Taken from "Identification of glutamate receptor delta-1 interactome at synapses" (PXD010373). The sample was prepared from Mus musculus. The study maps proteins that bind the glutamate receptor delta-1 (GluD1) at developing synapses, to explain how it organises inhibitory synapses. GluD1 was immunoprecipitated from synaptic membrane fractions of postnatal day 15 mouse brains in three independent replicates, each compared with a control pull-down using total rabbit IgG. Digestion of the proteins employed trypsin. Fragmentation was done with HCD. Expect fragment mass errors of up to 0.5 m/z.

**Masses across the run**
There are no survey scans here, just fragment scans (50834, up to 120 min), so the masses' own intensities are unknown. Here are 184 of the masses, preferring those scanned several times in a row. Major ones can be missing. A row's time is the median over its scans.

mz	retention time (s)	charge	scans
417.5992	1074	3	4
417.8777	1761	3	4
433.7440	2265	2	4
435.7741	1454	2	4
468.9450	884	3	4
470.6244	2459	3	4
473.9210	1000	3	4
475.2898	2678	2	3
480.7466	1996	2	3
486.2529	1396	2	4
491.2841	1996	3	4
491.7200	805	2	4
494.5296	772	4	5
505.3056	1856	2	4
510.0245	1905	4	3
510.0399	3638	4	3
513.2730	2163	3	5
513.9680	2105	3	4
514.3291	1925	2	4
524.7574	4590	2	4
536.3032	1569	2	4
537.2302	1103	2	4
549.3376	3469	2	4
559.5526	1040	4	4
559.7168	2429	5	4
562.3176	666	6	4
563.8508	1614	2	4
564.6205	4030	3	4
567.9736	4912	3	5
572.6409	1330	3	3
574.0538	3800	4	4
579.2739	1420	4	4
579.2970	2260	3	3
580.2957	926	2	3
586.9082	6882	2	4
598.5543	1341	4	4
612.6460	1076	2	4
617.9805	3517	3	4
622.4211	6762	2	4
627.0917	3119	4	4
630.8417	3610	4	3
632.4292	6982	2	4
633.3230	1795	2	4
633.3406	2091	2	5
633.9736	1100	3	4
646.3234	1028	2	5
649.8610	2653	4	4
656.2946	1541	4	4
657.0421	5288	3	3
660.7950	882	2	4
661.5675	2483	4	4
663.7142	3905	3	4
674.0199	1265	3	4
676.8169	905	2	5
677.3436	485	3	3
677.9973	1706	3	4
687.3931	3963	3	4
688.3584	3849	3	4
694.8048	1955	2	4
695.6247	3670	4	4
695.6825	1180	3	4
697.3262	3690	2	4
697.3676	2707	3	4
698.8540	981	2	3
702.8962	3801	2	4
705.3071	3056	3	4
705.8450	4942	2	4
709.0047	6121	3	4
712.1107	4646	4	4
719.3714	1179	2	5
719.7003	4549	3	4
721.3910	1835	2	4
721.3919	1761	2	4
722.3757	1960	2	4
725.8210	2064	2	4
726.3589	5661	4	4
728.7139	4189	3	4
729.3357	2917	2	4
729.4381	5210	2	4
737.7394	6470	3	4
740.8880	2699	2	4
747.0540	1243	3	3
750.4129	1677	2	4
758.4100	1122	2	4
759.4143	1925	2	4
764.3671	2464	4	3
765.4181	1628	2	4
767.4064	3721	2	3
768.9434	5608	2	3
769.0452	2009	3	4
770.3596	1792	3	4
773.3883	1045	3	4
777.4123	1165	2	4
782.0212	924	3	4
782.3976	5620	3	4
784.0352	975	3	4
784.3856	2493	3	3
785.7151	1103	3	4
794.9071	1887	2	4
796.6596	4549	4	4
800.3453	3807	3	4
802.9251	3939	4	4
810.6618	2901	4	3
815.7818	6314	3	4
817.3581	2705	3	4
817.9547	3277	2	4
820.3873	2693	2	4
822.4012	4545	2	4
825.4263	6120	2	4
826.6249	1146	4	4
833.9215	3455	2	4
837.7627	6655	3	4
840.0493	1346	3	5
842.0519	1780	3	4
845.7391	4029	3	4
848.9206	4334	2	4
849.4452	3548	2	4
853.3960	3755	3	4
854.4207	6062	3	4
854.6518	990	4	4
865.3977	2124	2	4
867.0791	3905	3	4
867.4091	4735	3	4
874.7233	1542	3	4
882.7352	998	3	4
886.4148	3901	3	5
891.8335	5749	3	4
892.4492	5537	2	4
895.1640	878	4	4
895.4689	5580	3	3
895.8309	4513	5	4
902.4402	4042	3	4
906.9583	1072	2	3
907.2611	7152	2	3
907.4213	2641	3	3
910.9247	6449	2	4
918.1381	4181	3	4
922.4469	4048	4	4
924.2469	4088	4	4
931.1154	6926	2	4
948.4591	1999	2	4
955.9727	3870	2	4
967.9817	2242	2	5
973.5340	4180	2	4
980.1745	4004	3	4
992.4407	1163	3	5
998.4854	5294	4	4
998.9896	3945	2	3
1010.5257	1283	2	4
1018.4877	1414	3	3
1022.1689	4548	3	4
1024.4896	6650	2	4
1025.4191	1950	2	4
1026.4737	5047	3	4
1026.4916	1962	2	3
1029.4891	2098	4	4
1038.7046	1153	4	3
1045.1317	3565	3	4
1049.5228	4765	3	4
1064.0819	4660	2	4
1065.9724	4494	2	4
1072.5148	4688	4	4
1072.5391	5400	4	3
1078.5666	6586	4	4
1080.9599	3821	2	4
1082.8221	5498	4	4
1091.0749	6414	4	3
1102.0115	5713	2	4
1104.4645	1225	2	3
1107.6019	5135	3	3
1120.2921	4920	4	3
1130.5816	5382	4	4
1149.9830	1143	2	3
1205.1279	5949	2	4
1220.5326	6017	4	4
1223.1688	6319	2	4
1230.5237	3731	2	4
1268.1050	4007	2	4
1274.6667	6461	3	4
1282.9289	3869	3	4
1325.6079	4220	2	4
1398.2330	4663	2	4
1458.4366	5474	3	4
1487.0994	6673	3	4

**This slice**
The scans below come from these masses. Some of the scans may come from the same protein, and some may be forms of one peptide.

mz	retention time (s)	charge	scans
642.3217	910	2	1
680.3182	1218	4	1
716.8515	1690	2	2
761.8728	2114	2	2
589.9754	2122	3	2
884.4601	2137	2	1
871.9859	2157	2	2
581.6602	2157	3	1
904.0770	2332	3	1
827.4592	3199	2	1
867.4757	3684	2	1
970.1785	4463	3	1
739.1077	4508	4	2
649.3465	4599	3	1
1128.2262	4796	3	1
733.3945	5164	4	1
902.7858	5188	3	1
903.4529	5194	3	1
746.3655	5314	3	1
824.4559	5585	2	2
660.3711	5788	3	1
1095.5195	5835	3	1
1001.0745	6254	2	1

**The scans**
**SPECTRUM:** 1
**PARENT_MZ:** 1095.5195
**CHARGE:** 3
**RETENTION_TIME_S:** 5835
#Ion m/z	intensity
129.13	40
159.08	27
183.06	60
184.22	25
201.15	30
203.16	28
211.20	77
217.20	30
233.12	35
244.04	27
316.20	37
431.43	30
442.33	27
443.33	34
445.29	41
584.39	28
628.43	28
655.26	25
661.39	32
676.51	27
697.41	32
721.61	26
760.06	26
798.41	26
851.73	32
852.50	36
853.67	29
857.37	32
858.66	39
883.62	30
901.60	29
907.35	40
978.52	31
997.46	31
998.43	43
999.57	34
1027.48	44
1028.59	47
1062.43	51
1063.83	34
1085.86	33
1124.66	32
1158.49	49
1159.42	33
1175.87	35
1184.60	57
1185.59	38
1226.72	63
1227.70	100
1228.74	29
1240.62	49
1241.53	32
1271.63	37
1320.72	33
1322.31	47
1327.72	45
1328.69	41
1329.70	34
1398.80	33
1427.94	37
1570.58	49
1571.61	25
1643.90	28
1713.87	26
Fragment ions:
| m/z | ion |
|---|---|
| 661.39 | y(7) |
| 1240.62 | y(12) |
| 1327.72 | y(13) |
| 1398.80 | y(14) |
| 1713.87 | y(17) |
| 1063.83 | y(21)^2 |
| 1027.48 | b(10) |
| 1158.49 | b(11) |
| 1271.63 | b(12) |
| 721.61 | b(14)^2 |
| 201.15 | b(2)-H2O |
| 857.37 | b(8) or y(17)^2 |
| 1159.42 | b(11) M+1 |
| 1241.53 | y(12) M+1 |
| 1328.69 | y(13) M+1 |
Peptide matches:
1. AFSDAHVEAVMILGEPFAASGPYDFGAGETAR with an M+1 precursor, fairly high
Source protein: Atypical kinase COQ8B, mitochondrial (Coq8b, Q566J8)

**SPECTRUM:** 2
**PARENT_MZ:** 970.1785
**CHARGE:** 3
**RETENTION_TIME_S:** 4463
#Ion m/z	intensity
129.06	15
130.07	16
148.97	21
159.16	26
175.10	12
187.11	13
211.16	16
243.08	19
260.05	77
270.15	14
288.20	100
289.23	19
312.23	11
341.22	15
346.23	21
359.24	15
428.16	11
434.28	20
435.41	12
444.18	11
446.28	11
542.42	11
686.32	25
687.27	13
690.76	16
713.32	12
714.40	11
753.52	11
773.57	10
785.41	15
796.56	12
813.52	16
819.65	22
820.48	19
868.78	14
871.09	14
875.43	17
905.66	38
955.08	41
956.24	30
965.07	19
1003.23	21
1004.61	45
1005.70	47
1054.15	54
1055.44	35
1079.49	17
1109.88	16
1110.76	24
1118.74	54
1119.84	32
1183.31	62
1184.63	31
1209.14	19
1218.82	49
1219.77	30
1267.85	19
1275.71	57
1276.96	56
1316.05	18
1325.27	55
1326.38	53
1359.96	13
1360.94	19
Fragment ions:
| m/z | ion |
|---|---|
| 175.10 | y(1) |
| 288.20 | y(2) |
| 1055.44 | y(10) |
| 713.32 | y(13)^2 |
| 819.65 | y(15)^2 |
| 905.66 | y(17)^2 |
| 955.08 | y(18)^2 |
| 1004.61 | y(19)^2 |
| 1054.15 | y(20)^2 |
| 1118.74 | y(21)^2 |
| 1183.31 | y(22)^2 |
| 1218.82 | y(23)^2 |
| 1275.71 | y(24)^2 |
| 1325.27 | y(25)^2 |
| 260.05 | b(2) |
| 359.24 | b(3) |
| 270.15 | y(2)-H2O |
| 243.08 | b(2)-NH3 |
| 341.22 | b(3)-H2O |
| 1209.14 | b(23)-H2O^2 |
Peptide matches:
1. MQVNAEEVVVGDLVEIKGGDRVPADLR, high
Source protein: Sodium/potassium-transporting ATPase subunit alpha-3 (Atp1a3, Q6PIC6)

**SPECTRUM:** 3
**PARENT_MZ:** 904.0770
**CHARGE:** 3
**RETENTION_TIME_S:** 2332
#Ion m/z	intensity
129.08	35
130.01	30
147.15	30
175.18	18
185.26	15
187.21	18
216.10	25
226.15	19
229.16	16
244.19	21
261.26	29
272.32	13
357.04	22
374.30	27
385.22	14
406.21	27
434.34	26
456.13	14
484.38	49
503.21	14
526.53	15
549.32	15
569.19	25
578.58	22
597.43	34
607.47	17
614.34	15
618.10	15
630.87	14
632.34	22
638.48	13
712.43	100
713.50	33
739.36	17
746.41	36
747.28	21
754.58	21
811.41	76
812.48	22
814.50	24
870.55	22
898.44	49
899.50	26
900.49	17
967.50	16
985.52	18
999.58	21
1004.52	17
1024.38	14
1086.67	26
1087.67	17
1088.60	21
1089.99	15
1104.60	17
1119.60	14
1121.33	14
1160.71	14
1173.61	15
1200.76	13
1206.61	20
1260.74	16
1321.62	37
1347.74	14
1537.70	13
Fragment ions:
| m/z | ion |
|---|---|
| 147.15 | y(1) |
| 261.26 | y(2) |
| 374.30 | y(3) |
| 632.34 | y(5) |
| 746.41 | y(6) |
| 1004.52 | y(8) |
| 1119.60 | y(9) |
| 1206.61 | y(10) |
| 1321.62 | y(11) |
| 1537.70 | y(13) |
| 272.32 | b(2) |
| 385.22 | b(3) |
| 484.38 | b(4) |
| 597.43 | b(5) |
| 712.43 | b(6) |
| 357.04 | b(6)^2 |
| 811.41 | b(7) |
| 406.21 | b(7)^2 |
| 985.52 | b(9) |
| 1086.67 | b(10) |
| 1173.61 | b(11) |
| 1260.74 | b(12) |
| 630.87 | b(12)^2 |
| 1104.60 | b(20)^2 |
| 614.34 | y(5)-H2O |
| 967.50 | b(9)-H2O |
| 870.55 | a(8) |
| 129.08 | a(1) or y(1)-H2O |
| 244.19 | a(2) or y(2)-NH3 |
| 503.21 | y(4) or y(8)^2 |
| 713.50 | b(6) M+1 |
| 747.28 | y(6) M+1 |
| 812.48 | b(7) M+1 |
| 1087.67 | b(10) M+1 |
Peptide matches:
1. RDIVLDVSSTSSEDSDEENEELNK, high
Source protein: Protein SREK1IP1 (Srek1ip1, Q4V9W2)

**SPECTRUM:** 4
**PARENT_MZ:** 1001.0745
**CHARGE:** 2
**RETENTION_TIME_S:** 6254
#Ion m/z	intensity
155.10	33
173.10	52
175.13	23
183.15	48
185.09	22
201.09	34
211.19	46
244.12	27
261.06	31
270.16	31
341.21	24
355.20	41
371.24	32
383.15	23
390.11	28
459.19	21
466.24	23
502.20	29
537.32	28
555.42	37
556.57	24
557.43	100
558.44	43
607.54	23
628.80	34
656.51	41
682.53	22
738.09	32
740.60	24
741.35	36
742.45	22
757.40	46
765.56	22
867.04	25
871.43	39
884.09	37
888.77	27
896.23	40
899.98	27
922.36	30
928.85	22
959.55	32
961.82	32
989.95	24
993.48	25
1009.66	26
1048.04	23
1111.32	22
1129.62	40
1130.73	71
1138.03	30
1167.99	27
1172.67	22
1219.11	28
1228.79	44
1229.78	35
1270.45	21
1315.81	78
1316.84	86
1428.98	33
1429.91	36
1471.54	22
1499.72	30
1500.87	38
Fragment ions:
| m/z | ion |
|---|---|
| 175.13 | y(1) |
| 557.43 | y(5) |
| 656.51 | y(6) |
| 757.40 | y(7) |
| 1129.62 | y(10) |
| 1228.79 | y(11) |
| 1315.81 | y(12) |
| 1428.98 | y(13) |
| 1499.72 | y(14) |
| 201.09 | b(2) |
| 502.20 | b(5) |
| 341.21 | y(3)-H2O |
| 740.60 | y(7)-NH3 |
| 183.15 | b(2)-H2O |
| 270.16 | b(3)-H2O |
| 383.15 | b(4)-H2O |
| 555.42 | b(6)-H2O |
| 173.10 | a(2) |
| 558.44 | y(5) M+1 |
| 1229.78 | y(11) M+1 |
| 1429.91 | y(13) M+1 |
Peptide matches:
1. SISITALSVQMLTVPTLAR, high
Source protein: E3 ubiquitin-protein ligase UBR1 (Ubr1, O70481)

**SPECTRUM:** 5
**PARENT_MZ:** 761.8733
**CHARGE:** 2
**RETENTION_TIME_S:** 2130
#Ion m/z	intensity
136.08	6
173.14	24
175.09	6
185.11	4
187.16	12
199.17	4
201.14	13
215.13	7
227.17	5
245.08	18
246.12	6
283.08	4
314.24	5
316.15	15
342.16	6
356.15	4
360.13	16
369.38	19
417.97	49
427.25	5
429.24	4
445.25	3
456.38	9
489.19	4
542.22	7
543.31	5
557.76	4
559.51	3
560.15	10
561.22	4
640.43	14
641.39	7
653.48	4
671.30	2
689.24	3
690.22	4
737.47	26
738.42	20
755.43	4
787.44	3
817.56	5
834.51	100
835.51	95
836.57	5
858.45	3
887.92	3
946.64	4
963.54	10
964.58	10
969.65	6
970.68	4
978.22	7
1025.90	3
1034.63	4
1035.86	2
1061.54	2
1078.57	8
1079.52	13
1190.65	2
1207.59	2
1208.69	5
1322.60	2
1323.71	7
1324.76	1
Fragment ions:
| m/z | ion |
|---|---|
| 175.09 | y(1) |
| 456.38 | y(4) |
| 543.31 | y(5) |
| 640.43 | y(6) |
| 737.47 | y(7) |
| 369.38 | y(7)^2 |
| 834.51 | y(8) |
| 417.97 | y(8)^2 |
| 963.54 | y(9) |
| 1078.57 | y(10) |
| 1207.59 | y(11) |
| 1322.60 | y(12) |
| 201.14 | b(2) |
| 316.15 | b(3) |
| 445.25 | b(4) |
| 560.15 | b(5) |
| 689.24 | b(6) |
| 342.16 | y(3)-NH3 |
| 817.56 | y(8)-NH3 |
| 1061.54 | y(10)-NH3 |
| 1190.65 | y(11)-NH3 |
| 427.25 | b(4)-H2O |
| 542.22 | b(5)-H2O |
| 671.30 | b(6)-H2O |
| 173.14 | a(2) |
| 561.22 | b(5) M+1 |
| 641.39 | y(6) M+1 |
Peptide matches:
1. SLDEDEPPPSPLAR, high
Source protein: Sterile alpha motif domain-containing protein 14 (Samd14, Q8K070)

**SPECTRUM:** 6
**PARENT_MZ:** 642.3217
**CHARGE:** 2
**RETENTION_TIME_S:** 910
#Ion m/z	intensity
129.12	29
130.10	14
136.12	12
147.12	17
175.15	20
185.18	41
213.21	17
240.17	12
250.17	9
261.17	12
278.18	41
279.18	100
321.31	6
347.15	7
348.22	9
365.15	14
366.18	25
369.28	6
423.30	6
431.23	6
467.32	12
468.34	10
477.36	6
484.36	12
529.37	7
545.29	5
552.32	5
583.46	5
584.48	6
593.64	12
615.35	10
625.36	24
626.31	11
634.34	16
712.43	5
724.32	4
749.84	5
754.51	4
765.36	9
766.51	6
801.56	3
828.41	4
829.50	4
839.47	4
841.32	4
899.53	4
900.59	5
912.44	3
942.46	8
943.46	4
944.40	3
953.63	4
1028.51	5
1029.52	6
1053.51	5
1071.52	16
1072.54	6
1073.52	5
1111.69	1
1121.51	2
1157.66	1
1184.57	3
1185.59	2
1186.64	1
Fragment ions:
| m/z | ion |
|---|---|
| 147.12 | y(1) |
| 321.31 | y(3) |
| 484.36 | y(4) |
| 583.46 | y(5) |
| 712.43 | y(6) |
| 841.32 | y(7) |
| 942.46 | y(8) |
| 1071.52 | y(9) |
| 1184.57 | y(10) |
| 213.21 | b(2) |
| 129.12 | y(1)-H2O |
| 467.32 | y(4)-NH3 |
| 1053.51 | y(9)-H2O |
| 185.18 | a(2) |
| 136.12 | imm Y |
| 943.46 | y(8) M+1 |
| 1072.54 | y(9) M+1 |
| 1185.59 | y(10) M+1 |
Peptide matches:
1. VLETEEVYSSK, high
Source protein: G protein-coupled receptor kinase 5 (Grk5, Q8VEB1)

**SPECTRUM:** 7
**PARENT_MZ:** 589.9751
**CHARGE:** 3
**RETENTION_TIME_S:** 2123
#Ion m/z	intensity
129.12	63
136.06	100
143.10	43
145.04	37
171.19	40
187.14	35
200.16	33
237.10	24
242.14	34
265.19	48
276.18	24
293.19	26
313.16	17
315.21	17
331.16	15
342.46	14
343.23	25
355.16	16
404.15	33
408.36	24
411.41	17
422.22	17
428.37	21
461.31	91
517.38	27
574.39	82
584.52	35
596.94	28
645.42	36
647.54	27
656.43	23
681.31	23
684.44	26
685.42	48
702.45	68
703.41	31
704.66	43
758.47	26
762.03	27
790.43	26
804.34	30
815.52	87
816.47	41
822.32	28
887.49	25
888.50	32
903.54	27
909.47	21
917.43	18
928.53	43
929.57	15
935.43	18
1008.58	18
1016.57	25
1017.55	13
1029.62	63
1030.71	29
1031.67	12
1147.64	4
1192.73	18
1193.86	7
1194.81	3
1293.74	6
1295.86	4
Fragment ions:
| m/z | ion |
|---|---|
| 276.18 | y(2) |
| 404.15 | y(3) |
| 461.31 | y(4) |
| 574.39 | y(5) |
| 702.45 | y(6) |
| 815.52 | y(7) |
| 408.36 | y(7)^2 |
| 928.53 | y(8) |
| 1029.62 | y(9) |
| 1192.73 | y(10) |
| 596.94 | y(10)^2 |
| 1293.74 | y(11) |
| 647.54 | y(11)^2 |
| 704.66 | y(12)^2 |
| 762.03 | y(13)^2 |
| 145.04 | b(2) |
| 129.12 | y(1)-H2O |
| 684.44 | y(6)-H2O |
| 685.42 | y(6)-NH3 |
| 822.32 | b(8)-H2O |
| 935.43 | b(9)-H2O |
| 645.42 | b(12)-H2O^2 |
| 136.06 | imm Y |
| 703.41 | y(6) M+1 |
| 816.47 | y(7) M+1 |
| 929.57 | y(8) M+1 |
| 1030.71 | y(9) M+1 |
| 1193.86 | y(10) M+1 |
Peptide matches:
1. SGTNDTYTIIQLGKEK, high
Source protein: Rab11 family-interacting protein 2 (Rab11fip2, G3XA57)

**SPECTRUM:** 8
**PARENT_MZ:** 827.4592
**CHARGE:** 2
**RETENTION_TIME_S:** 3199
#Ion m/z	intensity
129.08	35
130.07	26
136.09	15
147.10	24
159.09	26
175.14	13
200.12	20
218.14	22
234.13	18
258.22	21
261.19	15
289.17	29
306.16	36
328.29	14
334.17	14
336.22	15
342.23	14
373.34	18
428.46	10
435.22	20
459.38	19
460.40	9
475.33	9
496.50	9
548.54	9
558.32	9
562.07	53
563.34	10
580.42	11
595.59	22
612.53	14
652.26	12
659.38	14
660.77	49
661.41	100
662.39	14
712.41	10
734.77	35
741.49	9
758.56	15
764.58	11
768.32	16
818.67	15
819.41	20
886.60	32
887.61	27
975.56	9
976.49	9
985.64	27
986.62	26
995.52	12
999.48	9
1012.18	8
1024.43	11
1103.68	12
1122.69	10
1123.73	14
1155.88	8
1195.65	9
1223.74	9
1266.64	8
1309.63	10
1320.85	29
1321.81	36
Fragment ions:
| m/z | ion |
|---|---|
| 147.10 | y(1) |
| 218.14 | y(2) |
| 459.38 | y(4) |
| 558.32 | y(5) |
| 659.38 | y(6) |
| 758.56 | y(7) |
| 886.60 | y(8) |
| 985.64 | y(9) |
| 1122.69 | y(10) |
| 562.07 | y(10)^2 |
| 1223.74 | y(11) |
| 612.53 | y(11)^2 |
| 1320.85 | y(12) |
| 660.77 | y(12)^2 |
| 734.77 | y(13)^2 |
| 334.17 | b(2) |
| 768.32 | b(6) |
| 995.52 | b(8) |
| 1195.65 | b(10) |
| 129.08 | y(1)-H2O |
| 200.12 | y(2)-H2O |
| 328.29 | y(3)-H2O |
| 741.49 | y(7)-NH3 |
| 306.16 | a(2) |
| 818.67 | precursor-H2O^2 |
Peptide matches:
1. WFPTHVQVTVLQAK, high
Source protein: Rab11 family-interacting protein 2 (Rab11fip2, G3XA57)

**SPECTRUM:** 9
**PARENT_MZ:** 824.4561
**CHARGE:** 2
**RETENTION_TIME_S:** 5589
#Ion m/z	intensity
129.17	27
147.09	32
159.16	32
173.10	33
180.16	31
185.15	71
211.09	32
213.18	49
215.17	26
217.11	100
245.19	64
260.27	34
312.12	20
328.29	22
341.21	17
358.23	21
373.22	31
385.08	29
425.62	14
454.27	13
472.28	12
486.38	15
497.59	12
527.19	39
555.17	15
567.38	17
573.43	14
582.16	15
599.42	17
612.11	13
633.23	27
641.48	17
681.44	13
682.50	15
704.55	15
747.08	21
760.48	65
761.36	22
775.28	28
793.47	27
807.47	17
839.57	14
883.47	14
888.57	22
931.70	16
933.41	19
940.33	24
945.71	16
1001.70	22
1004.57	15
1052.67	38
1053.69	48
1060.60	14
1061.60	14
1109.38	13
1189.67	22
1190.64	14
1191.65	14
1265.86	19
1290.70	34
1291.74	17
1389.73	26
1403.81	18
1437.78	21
Fragment ions:
| m/z | ion |
|---|---|
| 147.09 | y(1) |
| 260.27 | y(2) |
| 373.22 | y(3) |
| 472.28 | y(4) |
| 573.43 | y(5) |
| 704.55 | y(6) |
| 931.70 | y(8) |
| 1060.60 | y(9) |
| 1189.67 | y(10) |
| 1290.70 | y(11) |
| 1403.81 | y(12) |
| 245.19 | b(2) |
| 358.23 | b(3) |
| 129.17 | y(1)-H2O |
| 454.27 | y(4)-H2O |
| 217.11 | a(2) |
| 1190.64 | y(10) M+1 |
| 1291.74 | y(11) M+1 |
Peptide matches:
1. MLLTEENLMTVIIK, high
Source protein: E3 ubiquitin-protein ligase UBR2 (Ubr2, Q6WKZ8)

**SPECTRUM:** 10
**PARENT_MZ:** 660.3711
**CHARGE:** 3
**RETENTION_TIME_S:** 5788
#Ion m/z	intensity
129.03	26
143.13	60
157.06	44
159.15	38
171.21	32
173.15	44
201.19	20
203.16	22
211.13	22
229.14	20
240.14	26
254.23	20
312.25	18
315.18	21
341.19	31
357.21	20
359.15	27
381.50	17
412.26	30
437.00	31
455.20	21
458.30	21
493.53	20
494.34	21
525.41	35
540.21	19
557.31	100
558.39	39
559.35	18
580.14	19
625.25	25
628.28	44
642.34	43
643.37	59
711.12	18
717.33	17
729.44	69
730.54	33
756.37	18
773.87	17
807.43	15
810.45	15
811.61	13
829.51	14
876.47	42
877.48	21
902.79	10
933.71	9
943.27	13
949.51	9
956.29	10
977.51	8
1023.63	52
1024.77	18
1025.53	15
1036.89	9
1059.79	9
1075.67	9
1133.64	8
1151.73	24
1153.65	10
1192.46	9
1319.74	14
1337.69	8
Fragment ions:
| m/z | ion |
|---|---|
| 359.15 | y(3) |
| 557.31 | y(5) |
| 628.28 | y(6) |
| 876.47 | y(8) |
| 1023.63 | y(9) |
| 1151.73 | y(10) |
| 1337.69 | y(12) |
| 171.21 | b(2) |
| 357.21 | b(4) |
| 458.30 | b(5) |
| 642.34 | b(7) |
| 157.06 | y(1)-H2O |
| 229.14 | y(2)-NH3 |
| 341.19 | y(3)-H2O |
| 540.21 | y(5)-NH3 |
| 1133.64 | y(10)-H2O |
| 240.14 | b(3)-H2O |
| 143.13 | a(2) |
| 729.44 | y(7) or b(8) |
| 558.39 | y(5) M+1 |
| 877.48 | y(8) M+1 |
| 1024.77 | y(9) M+1 |
Peptide matches:
1. AVSVTALSVQFFTAPTLAR, high
Source protein: E3 ubiquitin-protein ligase UBR2 (Ubr2, Q6WKZ8)

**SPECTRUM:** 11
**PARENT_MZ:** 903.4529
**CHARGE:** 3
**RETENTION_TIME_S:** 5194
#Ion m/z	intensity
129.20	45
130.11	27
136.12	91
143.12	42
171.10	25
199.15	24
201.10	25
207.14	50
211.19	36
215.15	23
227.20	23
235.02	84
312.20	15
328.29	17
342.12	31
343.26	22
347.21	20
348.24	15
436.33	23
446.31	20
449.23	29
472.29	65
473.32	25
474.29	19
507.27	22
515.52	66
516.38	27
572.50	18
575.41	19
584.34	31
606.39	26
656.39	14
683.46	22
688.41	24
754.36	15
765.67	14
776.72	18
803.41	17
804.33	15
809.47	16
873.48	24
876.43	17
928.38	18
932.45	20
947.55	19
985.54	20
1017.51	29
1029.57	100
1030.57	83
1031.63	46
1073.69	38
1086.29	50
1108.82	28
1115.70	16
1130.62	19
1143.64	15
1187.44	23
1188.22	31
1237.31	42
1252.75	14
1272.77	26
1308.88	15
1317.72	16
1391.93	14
Fragment ions:
| m/z | ion |
|---|---|
| 347.21 | y(3) |
| 446.31 | y(4) |
| 575.41 | y(5) |
| 688.41 | y(6) |
| 803.41 | y(7) |
| 932.45 | y(8) |
| 1029.57 | y(9) |
| 515.52 | y(9)^2 |
| 1187.44 | y(20)^2 |
| 235.02 | b(2) |
| 449.23 | b(4) |
| 129.20 | y(1)-H2O |
| 207.14 | a(2) |
| 136.12 | imm Y |
| 1030.57 | y(9) M+1 |
Peptide matches:
1. YAVDILTWEKESELPEDLEVAEK with an M+2 precursor, high
Source protein: E3 ubiquitin-protein ligase UBR2 (Ubr2, Q6WKZ8)

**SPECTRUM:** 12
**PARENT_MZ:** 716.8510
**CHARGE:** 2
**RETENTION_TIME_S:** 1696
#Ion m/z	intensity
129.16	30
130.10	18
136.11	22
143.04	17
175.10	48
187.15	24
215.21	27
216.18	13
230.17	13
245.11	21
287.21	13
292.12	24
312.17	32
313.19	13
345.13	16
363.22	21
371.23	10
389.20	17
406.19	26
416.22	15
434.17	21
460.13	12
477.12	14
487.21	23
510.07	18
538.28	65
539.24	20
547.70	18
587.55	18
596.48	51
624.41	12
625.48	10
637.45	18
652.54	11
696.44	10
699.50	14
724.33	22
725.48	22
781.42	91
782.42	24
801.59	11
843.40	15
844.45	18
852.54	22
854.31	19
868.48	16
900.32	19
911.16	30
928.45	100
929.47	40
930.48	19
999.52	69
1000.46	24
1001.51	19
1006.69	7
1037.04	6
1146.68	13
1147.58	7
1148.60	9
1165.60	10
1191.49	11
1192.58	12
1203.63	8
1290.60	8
Fragment ions:
| m/z | ion |
|---|---|
| 175.10 | y(1) |
| 312.17 | y(2) |
| 538.28 | y(4) |
| 637.45 | y(5) |
| 724.33 | y(6) |
| 781.42 | y(7) |
| 928.45 | y(8) |
| 999.52 | y(9) |
| 1146.68 | y(10) |
| 1203.63 | y(11) |
| 1290.60 | y(12) |
| 143.04 | b(2) |
| 230.17 | b(3) |
| 287.21 | b(4) |
| 434.17 | b(5) |
| 416.22 | b(5)-H2O |
| 487.21 | b(6)-H2O |
| 406.19 | a(5) |
| 539.24 | y(4) M+1 |
| 782.42 | y(7) M+1 |
| 929.47 | y(8) M+1 |
| 1000.46 | y(9) M+1 |
| 1147.58 | y(10) M+1 |
Peptide matches:
1. AASGFAFGSVPEHR, high
Source protein: Glutamate receptor ionotropic, delta-2 (Grid2, Q61625)

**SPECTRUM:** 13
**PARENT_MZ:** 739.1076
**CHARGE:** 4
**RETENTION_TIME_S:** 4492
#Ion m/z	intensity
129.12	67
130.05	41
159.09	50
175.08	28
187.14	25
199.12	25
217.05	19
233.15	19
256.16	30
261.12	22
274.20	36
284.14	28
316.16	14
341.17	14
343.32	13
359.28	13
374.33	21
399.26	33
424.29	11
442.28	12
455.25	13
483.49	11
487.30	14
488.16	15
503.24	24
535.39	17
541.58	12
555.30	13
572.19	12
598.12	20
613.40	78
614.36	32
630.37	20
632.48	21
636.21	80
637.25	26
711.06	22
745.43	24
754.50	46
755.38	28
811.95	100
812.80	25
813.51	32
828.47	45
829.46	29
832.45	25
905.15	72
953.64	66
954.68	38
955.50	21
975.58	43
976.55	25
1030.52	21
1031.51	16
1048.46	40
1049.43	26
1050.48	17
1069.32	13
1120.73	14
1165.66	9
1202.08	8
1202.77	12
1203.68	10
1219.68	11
Fragment ions:
| m/z | ion |
|---|---|
| 175.08 | y(1) |
| 274.20 | y(2) |
| 613.40 | y(5) |
| 828.47 | y(7) |
| 975.58 | y(8) |
| 1202.77 | y(10) |
| 711.06 | y(12)^2 |
| 754.50 | y(13)^2 |
| 811.95 | y(14)^2 |
| 905.15 | y(15)^2 |
| 953.64 | y(16)^2 |
| 636.21 | y(16)^3 |
| 487.30 | b(4) |
| 832.45 | b(7) |
| 1048.46 | b(9) |
| 1219.68 | b(21)^2 |
| 813.51 | b(21)^3 |
| 256.16 | y(2)-H2O |
| 1030.52 | b(9)-H2O |
| 745.43 | b(6) or y(13)-H2O^2 |
| 159.09 | imm W |
| 614.36 | y(5) M+1 |
| 829.46 | y(7) M+1 |
| 976.55 | y(8) M+1 |
| 1031.51 | b(9)-H2O M+1 |
| 1049.43 | b(9) M+1 |
| 1203.68 | y(10) M+1 |
Peptide matches:
1. KNPFEESSEPWDSSMNLFSKPIEVR, high
Source protein: Rab11 family-interacting protein 2 (Rab11fip2, G3XA57)

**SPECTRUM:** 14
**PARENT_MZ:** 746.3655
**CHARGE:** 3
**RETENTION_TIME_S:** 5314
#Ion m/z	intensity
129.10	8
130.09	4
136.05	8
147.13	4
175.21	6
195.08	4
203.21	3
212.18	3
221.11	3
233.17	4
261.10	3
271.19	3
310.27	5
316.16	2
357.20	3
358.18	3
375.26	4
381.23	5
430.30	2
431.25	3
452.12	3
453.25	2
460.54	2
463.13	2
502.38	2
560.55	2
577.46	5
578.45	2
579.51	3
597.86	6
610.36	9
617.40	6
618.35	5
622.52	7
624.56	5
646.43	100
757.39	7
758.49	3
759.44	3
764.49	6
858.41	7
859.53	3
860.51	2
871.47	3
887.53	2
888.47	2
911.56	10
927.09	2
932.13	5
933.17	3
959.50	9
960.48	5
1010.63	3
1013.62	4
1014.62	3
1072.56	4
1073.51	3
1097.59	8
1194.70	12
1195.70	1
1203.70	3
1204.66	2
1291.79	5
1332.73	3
Fragment ions:
| m/z | ion |
|---|---|
| 147.13 | y(1) |
| 310.27 | y(2) |
| 381.23 | y(3) |
| 610.36 | y(6) |
| 757.39 | y(7) |
| 858.41 | y(8) |
| 959.50 | y(9) |
| 1072.56 | y(10) |
| 1203.70 | y(11) |
| 1332.73 | y(12) |
| 932.13 | y(17)^2 |
| 1013.62 | y(18)^2 |
| 212.18 | b(2) |
| 375.26 | b(3) |
| 129.10 | y(1)-H2O |
| 195.08 | b(2)-NH3 |
| 357.20 | b(3)-H2O |
| 646.43 | b(6)-H2O |
| 887.53 | b(8)-H2O |
| 136.05 | imm Y |
| 758.49 | y(7) M+1 |
| 859.53 | y(8) M+1 |
| 960.48 | y(9) M+1 |
| 1073.51 | y(10) M+1 |
| 1204.66 | y(11) M+1 |
Peptide matches:
1. NPYSDSIKEMLTTFGTAAYK, high
Source protein: E3 ubiquitin-protein ligase UBR2 (Ubr2, Q6WKZ8)

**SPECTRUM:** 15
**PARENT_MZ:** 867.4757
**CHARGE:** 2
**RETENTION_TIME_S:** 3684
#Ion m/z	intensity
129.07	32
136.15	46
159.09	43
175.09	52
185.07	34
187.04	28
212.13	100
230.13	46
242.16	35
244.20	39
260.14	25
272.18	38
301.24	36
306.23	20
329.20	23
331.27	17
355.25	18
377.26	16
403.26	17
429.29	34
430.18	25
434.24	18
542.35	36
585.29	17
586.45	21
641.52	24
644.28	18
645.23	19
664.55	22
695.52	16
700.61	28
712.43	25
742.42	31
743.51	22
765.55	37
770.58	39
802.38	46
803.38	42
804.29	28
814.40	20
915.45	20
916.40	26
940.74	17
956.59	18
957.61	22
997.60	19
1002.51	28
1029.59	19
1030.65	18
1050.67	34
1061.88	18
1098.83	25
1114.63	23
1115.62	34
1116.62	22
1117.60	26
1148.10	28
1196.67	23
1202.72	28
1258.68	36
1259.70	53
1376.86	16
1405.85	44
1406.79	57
Fragment ions:
| m/z | ion |
|---|---|
| 175.09 | y(1) |
| 306.23 | y(2) |
| 1405.85 | y(13) |
| 329.20 | b(3) |
| 586.45 | b(6) |
| 742.42 | b(7) |
| 1098.83 | b(10) |
| 301.24 | a(3) |
Peptide matches:
1. QVTTVGRRLSVGSSMR, fairly high
Source protein: Large neutral amino acids transporter small subunit 4 (Slc43a2, Q8CGA3)

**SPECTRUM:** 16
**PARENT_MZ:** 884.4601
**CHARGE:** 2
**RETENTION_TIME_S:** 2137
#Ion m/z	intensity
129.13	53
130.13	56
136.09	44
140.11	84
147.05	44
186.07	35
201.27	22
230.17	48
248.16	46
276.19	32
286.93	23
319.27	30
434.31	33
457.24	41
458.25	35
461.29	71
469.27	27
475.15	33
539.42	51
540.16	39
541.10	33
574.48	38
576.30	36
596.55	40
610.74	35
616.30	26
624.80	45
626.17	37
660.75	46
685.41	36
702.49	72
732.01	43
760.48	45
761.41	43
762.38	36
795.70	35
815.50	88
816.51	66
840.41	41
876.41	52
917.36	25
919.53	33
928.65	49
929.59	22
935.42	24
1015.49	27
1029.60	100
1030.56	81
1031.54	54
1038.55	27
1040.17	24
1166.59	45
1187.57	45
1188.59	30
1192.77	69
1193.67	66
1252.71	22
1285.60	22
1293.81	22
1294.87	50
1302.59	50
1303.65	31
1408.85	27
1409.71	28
Same neutral mass as scan 7, at another charge and at about the same time. The peaks in common include that scan's y(4), y(5), y(6), y(7), y(8), y(9), y(10) and y(11).
Fragment ions:
| m/z | ion |
|---|---|
| 147.05 | y(1) |
| 276.19 | y(2) |
| 461.29 | y(4) |
| 574.48 | y(5) |
| 702.49 | y(6) |
| 815.50 | y(7) |
| 928.65 | y(8) |
| 1029.60 | y(9) |
| 1192.77 | y(10) |
| 1293.81 | y(11) |
| 1408.85 | y(12) |
| 475.15 | b(5) |
| 576.30 | b(6) |
| 840.41 | b(8) |
| 129.13 | y(1)-H2O |
| 457.24 | b(5)-H2O |
| 935.42 | b(9)-H2O |
| 1038.55 | a(10) |
| 136.09 | imm Y |
| 929.59 | y(8) M+1 |
| 1030.56 | y(9) M+1 |
| 1409.71 | y(12) M+1 |
Peptide matches:
1. SGTNDTYTIIQLGKEK, high
Source protein: Rab11 family-interacting protein 2 (Rab11fip2, G3XA57)

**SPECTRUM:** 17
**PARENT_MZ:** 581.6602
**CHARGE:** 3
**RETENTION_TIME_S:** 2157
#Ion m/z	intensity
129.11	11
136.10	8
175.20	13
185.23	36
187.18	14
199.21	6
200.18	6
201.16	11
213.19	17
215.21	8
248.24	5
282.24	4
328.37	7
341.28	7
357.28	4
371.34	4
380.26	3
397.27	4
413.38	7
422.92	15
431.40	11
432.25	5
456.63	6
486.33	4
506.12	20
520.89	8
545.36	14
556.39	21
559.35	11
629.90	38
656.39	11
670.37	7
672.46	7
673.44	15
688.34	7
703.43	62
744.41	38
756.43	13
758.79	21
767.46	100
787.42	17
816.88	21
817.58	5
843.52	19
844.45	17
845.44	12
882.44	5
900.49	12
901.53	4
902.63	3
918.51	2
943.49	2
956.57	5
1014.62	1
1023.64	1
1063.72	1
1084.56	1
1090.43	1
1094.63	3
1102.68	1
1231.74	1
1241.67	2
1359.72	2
Fragment ions:
| m/z | ion |
|---|---|
| 431.40 | y(4) |
| 545.36 | y(5) |
| 673.44 | y(6) |
| 744.41 | y(7) |
| 843.52 | y(8) |
| 956.57 | y(9) |
| 486.33 | b(4) |
| 688.34 | b(6) |
| 787.42 | b(7) |
| 900.49 | b(8) |
| 129.11 | y(1)-H2O |
| 656.39 | y(6)-NH3 |
| 670.37 | b(6)-H2O |
| 882.44 | b(8)-H2O |
| 201.16 | a(2) |
| 559.35 | a(5) |
| 901.53 | b(8) M+1 |
Peptide matches:
1. DIKETTVLVAQNGNIK, high
Source protein: Versican core protein (Vcan, Q62059)

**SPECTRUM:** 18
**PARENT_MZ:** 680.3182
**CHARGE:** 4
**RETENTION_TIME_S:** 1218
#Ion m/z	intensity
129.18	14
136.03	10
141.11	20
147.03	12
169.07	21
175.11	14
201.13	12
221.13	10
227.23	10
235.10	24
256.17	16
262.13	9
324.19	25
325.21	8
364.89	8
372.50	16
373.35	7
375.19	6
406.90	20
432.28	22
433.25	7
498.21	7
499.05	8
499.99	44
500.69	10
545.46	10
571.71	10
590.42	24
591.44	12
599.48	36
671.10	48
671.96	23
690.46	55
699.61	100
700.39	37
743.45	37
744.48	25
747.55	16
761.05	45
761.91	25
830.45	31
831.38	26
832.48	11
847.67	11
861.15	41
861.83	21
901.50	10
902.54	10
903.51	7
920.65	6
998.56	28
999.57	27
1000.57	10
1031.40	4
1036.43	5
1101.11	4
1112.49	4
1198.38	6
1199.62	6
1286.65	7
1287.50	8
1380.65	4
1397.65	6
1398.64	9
Fragment ions:
| m/z | ion |
|---|---|
| 147.03 | y(1) |
| 262.13 | y(2) |
| 375.19 | y(3) |
| 432.28 | y(4) |
| 545.46 | y(5) |
| 743.45 | y(7) |
| 372.50 | y(7)^2 |
| 830.45 | y(8) |
| 901.50 | y(9) |
| 998.56 | y(10) |
| 499.99 | y(10)^2 |
| 201.13 | b(2) |
| 1397.65 | b(13) |
| 699.61 | b(13)^2 |
| 499.05 | b(14)^3 |
| 861.15 | b(16)^2 |
| 1286.65 | b(25)^2 |
| 129.18 | y(1)-H2O |
| 1380.65 | b(13)-NH3 |
| 690.46 | b(13)-H2O^2 or y(20)^3 |
| 433.25 | y(4) M+1 |
Peptide matches:
1. AEPHSEDDSRDASPPEPASPTIGLDK, high
Source protein: Sterile alpha motif domain-containing protein 14 (Samd14, Q8K070)

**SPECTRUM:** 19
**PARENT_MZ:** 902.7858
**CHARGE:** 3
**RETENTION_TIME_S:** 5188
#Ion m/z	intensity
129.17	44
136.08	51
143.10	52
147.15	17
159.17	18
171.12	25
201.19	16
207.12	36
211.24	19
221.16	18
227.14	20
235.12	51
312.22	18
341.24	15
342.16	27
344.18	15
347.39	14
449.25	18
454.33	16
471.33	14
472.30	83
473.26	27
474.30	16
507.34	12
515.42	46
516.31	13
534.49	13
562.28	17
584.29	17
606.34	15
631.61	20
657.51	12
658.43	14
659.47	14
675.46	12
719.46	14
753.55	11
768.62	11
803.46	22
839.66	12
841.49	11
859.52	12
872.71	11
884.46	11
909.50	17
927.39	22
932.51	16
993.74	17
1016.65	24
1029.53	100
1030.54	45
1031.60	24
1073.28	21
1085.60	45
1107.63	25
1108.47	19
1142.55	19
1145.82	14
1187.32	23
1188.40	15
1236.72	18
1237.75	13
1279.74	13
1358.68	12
Fragment ions:
| m/z | ion |
|---|---|
| 147.15 | y(1) |
| 347.39 | y(3) |
| 803.46 | y(7) |
| 932.51 | y(8) |
| 1029.53 | y(9) |
| 515.42 | y(9)^2 |
| 1142.55 | y(10) |
| 1358.68 | y(12) |
| 1016.65 | y(17)^2 |
| 1073.28 | y(18)^2 |
| 753.55 | y(19)^3 |
| 1187.32 | y(20)^2 |
| 1236.72 | y(21)^2 |
| 235.12 | b(2) |
| 449.25 | b(4) |
| 562.28 | b(5) |
| 675.46 | b(6) |
| 839.66 | b(14)^2 |
| 129.17 | y(1)-H2O |
| 207.12 | a(2) |
| 136.08 | imm Y |
| 159.17 | imm W |
| 1030.54 | y(9) M+1 |
Peptide matches:
1. YAVDILTWEKESELPEDLEVAEK, high
Source protein: E3 ubiquitin-protein ligase UBR2 (Ubr2, Q6WKZ8)

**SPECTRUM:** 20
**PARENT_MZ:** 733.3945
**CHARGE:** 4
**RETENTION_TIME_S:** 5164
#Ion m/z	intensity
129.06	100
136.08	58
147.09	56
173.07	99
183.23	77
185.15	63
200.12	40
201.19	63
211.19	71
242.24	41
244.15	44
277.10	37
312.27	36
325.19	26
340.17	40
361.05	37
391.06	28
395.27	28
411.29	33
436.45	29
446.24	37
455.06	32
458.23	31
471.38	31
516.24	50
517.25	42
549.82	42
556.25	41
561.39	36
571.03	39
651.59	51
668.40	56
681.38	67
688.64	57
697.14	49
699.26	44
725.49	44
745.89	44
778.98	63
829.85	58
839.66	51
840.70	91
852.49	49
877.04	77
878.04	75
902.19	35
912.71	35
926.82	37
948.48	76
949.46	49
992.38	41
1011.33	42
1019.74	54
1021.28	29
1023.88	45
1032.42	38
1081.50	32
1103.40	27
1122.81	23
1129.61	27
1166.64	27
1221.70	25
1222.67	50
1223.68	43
Fragment ions: nothing assigned
Peptide matches: unassigned

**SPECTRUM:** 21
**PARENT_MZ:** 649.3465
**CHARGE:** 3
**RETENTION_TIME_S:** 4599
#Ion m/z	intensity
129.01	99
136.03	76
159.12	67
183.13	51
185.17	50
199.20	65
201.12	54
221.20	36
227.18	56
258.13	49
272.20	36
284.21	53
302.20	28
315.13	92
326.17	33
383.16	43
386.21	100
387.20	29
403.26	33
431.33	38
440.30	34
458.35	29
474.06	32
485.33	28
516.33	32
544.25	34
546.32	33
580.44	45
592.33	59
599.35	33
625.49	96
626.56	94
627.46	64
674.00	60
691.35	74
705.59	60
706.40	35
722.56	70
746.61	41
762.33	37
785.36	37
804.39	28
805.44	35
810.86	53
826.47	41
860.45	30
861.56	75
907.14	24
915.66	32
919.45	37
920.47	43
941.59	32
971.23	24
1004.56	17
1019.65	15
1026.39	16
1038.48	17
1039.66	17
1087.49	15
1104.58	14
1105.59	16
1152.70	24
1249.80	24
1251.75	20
Fragment ions:
| m/z | ion |
|---|---|
| 592.33 | y(5) |
| 691.35 | y(6) |
| 804.39 | y(7) |
| 919.45 | y(8) |
| 1104.58 | y(10) |
| 185.17 | b(2) |
| 284.21 | b(3) |
| 431.33 | b(4) |
| 544.25 | b(5) |
| 785.36 | b(15)^2 |
| 1087.49 | y(10)-NH3 |
Peptide matches:
1. SPVFIAQVGQDLVSQTEK, fairly high
Source protein: G protein-coupled receptor kinase 5 (Grk5, Q8VEB1)

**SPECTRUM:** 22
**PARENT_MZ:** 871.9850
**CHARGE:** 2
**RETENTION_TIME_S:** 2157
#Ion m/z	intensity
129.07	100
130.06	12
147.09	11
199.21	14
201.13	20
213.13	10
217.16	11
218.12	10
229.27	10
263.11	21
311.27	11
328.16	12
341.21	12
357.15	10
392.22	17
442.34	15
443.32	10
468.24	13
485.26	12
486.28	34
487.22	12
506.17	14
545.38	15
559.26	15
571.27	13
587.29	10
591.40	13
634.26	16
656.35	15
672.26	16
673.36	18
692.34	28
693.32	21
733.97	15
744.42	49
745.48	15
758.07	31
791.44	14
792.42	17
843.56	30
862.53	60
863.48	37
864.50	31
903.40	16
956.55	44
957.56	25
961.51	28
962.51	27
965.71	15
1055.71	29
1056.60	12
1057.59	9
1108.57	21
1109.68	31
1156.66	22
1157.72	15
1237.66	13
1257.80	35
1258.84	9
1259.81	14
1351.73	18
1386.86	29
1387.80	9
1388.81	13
Same neutral mass as scan 17, in a different charge state and at about the same time. Shared peaks include that scan's b(4), y(5), y(6), y(7), y(8) and y(9).
Fragment ions:
| m/z | ion |
|---|---|
| 147.09 | y(1) |
| 545.38 | y(5) |
| 673.36 | y(6) |
| 744.42 | y(7) |
| 843.56 | y(8) |
| 956.55 | y(9) |
| 1055.71 | y(10) |
| 1156.66 | y(11) |
| 1257.80 | y(12) |
| 1386.86 | y(13) |
| 758.07 | y(14)^2 |
| 229.27 | b(2) |
| 357.15 | b(3) |
| 486.28 | b(4) |
| 587.29 | b(5) |
| 129.07 | y(1)-H2O |
| 656.35 | y(6)-NH3 |
| 468.24 | b(4)-H2O |
| 1351.73 | b(13)-H2O |
| 201.13 | a(2) |
| 559.26 | a(5) |
| 862.53 | precursor-H2O^2 |
| 487.22 | b(4) M+1 |
| 745.48 | y(7) M+1 |
| 957.56 | y(9) M+1 |
| 1056.60 | y(10) M+1 |
| 1157.72 | y(11) M+1 |
| 1258.84 | y(12) M+1 |
| 1387.80 | y(13) M+1 |
Peptide matches:
1. DIKETTVLVAQNGNIK, high
Source protein: Versican core protein (Vcan, Q62059)

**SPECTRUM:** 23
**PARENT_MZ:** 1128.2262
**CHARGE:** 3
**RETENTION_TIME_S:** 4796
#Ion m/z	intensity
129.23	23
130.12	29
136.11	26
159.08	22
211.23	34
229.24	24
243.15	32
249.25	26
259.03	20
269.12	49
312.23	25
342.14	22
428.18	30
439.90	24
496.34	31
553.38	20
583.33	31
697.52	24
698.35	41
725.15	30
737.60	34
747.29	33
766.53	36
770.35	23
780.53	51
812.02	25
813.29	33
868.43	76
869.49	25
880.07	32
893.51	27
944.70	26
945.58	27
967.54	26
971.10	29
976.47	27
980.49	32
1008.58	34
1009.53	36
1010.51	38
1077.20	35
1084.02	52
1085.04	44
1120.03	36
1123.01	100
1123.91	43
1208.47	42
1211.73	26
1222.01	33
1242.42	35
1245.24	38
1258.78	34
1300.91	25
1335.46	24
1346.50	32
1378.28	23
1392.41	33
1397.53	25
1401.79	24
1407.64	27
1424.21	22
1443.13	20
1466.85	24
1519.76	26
Fragment ions:
| m/z | ion |
|---|---|
| 269.12 | y(2) |
| 583.33 | y(4) |
| 698.35 | y(5) |
| 868.43 | y(7) |
| 967.54 | y(8) |
| 1245.24 | y(22)^2 |
| 428.18 | b(3) |
| 893.51 | b(7) |
| 880.07 | b(15)^2 |
| 944.70 | b(16)^2 |
| 1208.47 | b(21)^2 |
| 976.47 | b(8)-H2O |
| 971.10 | b(17)-H2O^2 |
| 780.53 | b(6) or b(13)^2 |
| 159.08 | imm W |
| 869.49 | y(7) M+1 |
Peptide matches:
1. LWQQHSITEEIGHAQEANQTLVGIDWQHL with an M+1 precursor, fairly high
Source protein: E3 ubiquitin-protein ligase UBR2 (Ubr2, Q6WKZ8)

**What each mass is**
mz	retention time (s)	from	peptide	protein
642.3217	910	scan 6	VLETEEVYSSK	Grk5
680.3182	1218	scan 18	AEPHSEDDSRDASPPEPASPTIGLDK	Samd14
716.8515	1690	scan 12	AASGFAFGSVPEHR	Grid2
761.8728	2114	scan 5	SLDEDEPPPSPLAR	Samd14
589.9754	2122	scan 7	SGTNDTYTIIQLGKEK	Rab11fip2
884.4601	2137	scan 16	SGTNDTYTIIQLGKEK	Rab11fip2
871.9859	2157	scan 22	DIKETTVLVAQNGNIK	Vcan
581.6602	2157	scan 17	DIKETTVLVAQNGNIK	Vcan
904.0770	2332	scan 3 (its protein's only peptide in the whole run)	RDIVLDVSSTSSEDSDEENEELNK	Srek1ip1 (rests on one peptide)
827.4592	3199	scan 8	WFPTHVQVTVLQAK	Rab11fip2
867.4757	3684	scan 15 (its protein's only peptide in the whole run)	QVTTVGRRLSVGSSMR	Slc43a2 (rests on one peptide)
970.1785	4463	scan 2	MQVNAEEVVVGDLVEIKGGDRVPADLR	Atp1a3
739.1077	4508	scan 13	KNPFEESSEPWDSSMNLFSKPIEVR	Rab11fip2
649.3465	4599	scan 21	SPVFIAQVGQDLVSQTEK	Grk5
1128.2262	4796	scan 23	LWQQHSITEEIGHAQEANQTLVGIDWQHL with an M+1 precursor	Ubr2
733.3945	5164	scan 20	not assigned	-
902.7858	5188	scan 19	YAVDILTWEKESELPEDLEVAEK	Ubr2
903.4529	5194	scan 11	YAVDILTWEKESELPEDLEVAEK with an M+2 precursor	Ubr2
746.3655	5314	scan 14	NPYSDSIKEMLTTFGTAAYK	Ubr2
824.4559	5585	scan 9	MLLTEENLMTVIIK	Ubr2
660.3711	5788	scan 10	AVSVTALSVQFFTAPTLAR	Ubr2
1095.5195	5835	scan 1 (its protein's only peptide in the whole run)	AFSDAHVEAVMILGEPFAASGPYDFGAGETAR with an M+1 precursor	Coq8b (rests on one peptide)
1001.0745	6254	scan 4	SISITALSVQMLTVPTLAR	Ubr1

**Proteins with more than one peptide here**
- Scans 5 and 18: 2 peptides of Sterile alpha motif domain-containing protein 14 (Samd14, Q8K070). These scans cover residues 108-121 and 161-186 of its 417 residues.
- Scans 6 and 21: 2 peptides of G protein-coupled receptor kinase 5 (Grk5, Q8VEB1). These scans cover residues 114-131 and 401-411 of its 590 residues.
- Scans 7, 8, 13 and 16: 3 peptides of Rab11 family-interacting protein 2 (Rab11fip2, G3XA57). These scans cover residues 10-23, 31-46 and 322-346 of its 512 residues.
- Scans 9, 10, 11, 14, 19 and 23: 5 peptides of E3 ubiquitin-protein ligase UBR2 (Ubr2, Q6WKZ8). These scans cover residues 201-223, 411-443, 1295-1314 and 1727-1755 of its 1755 residues.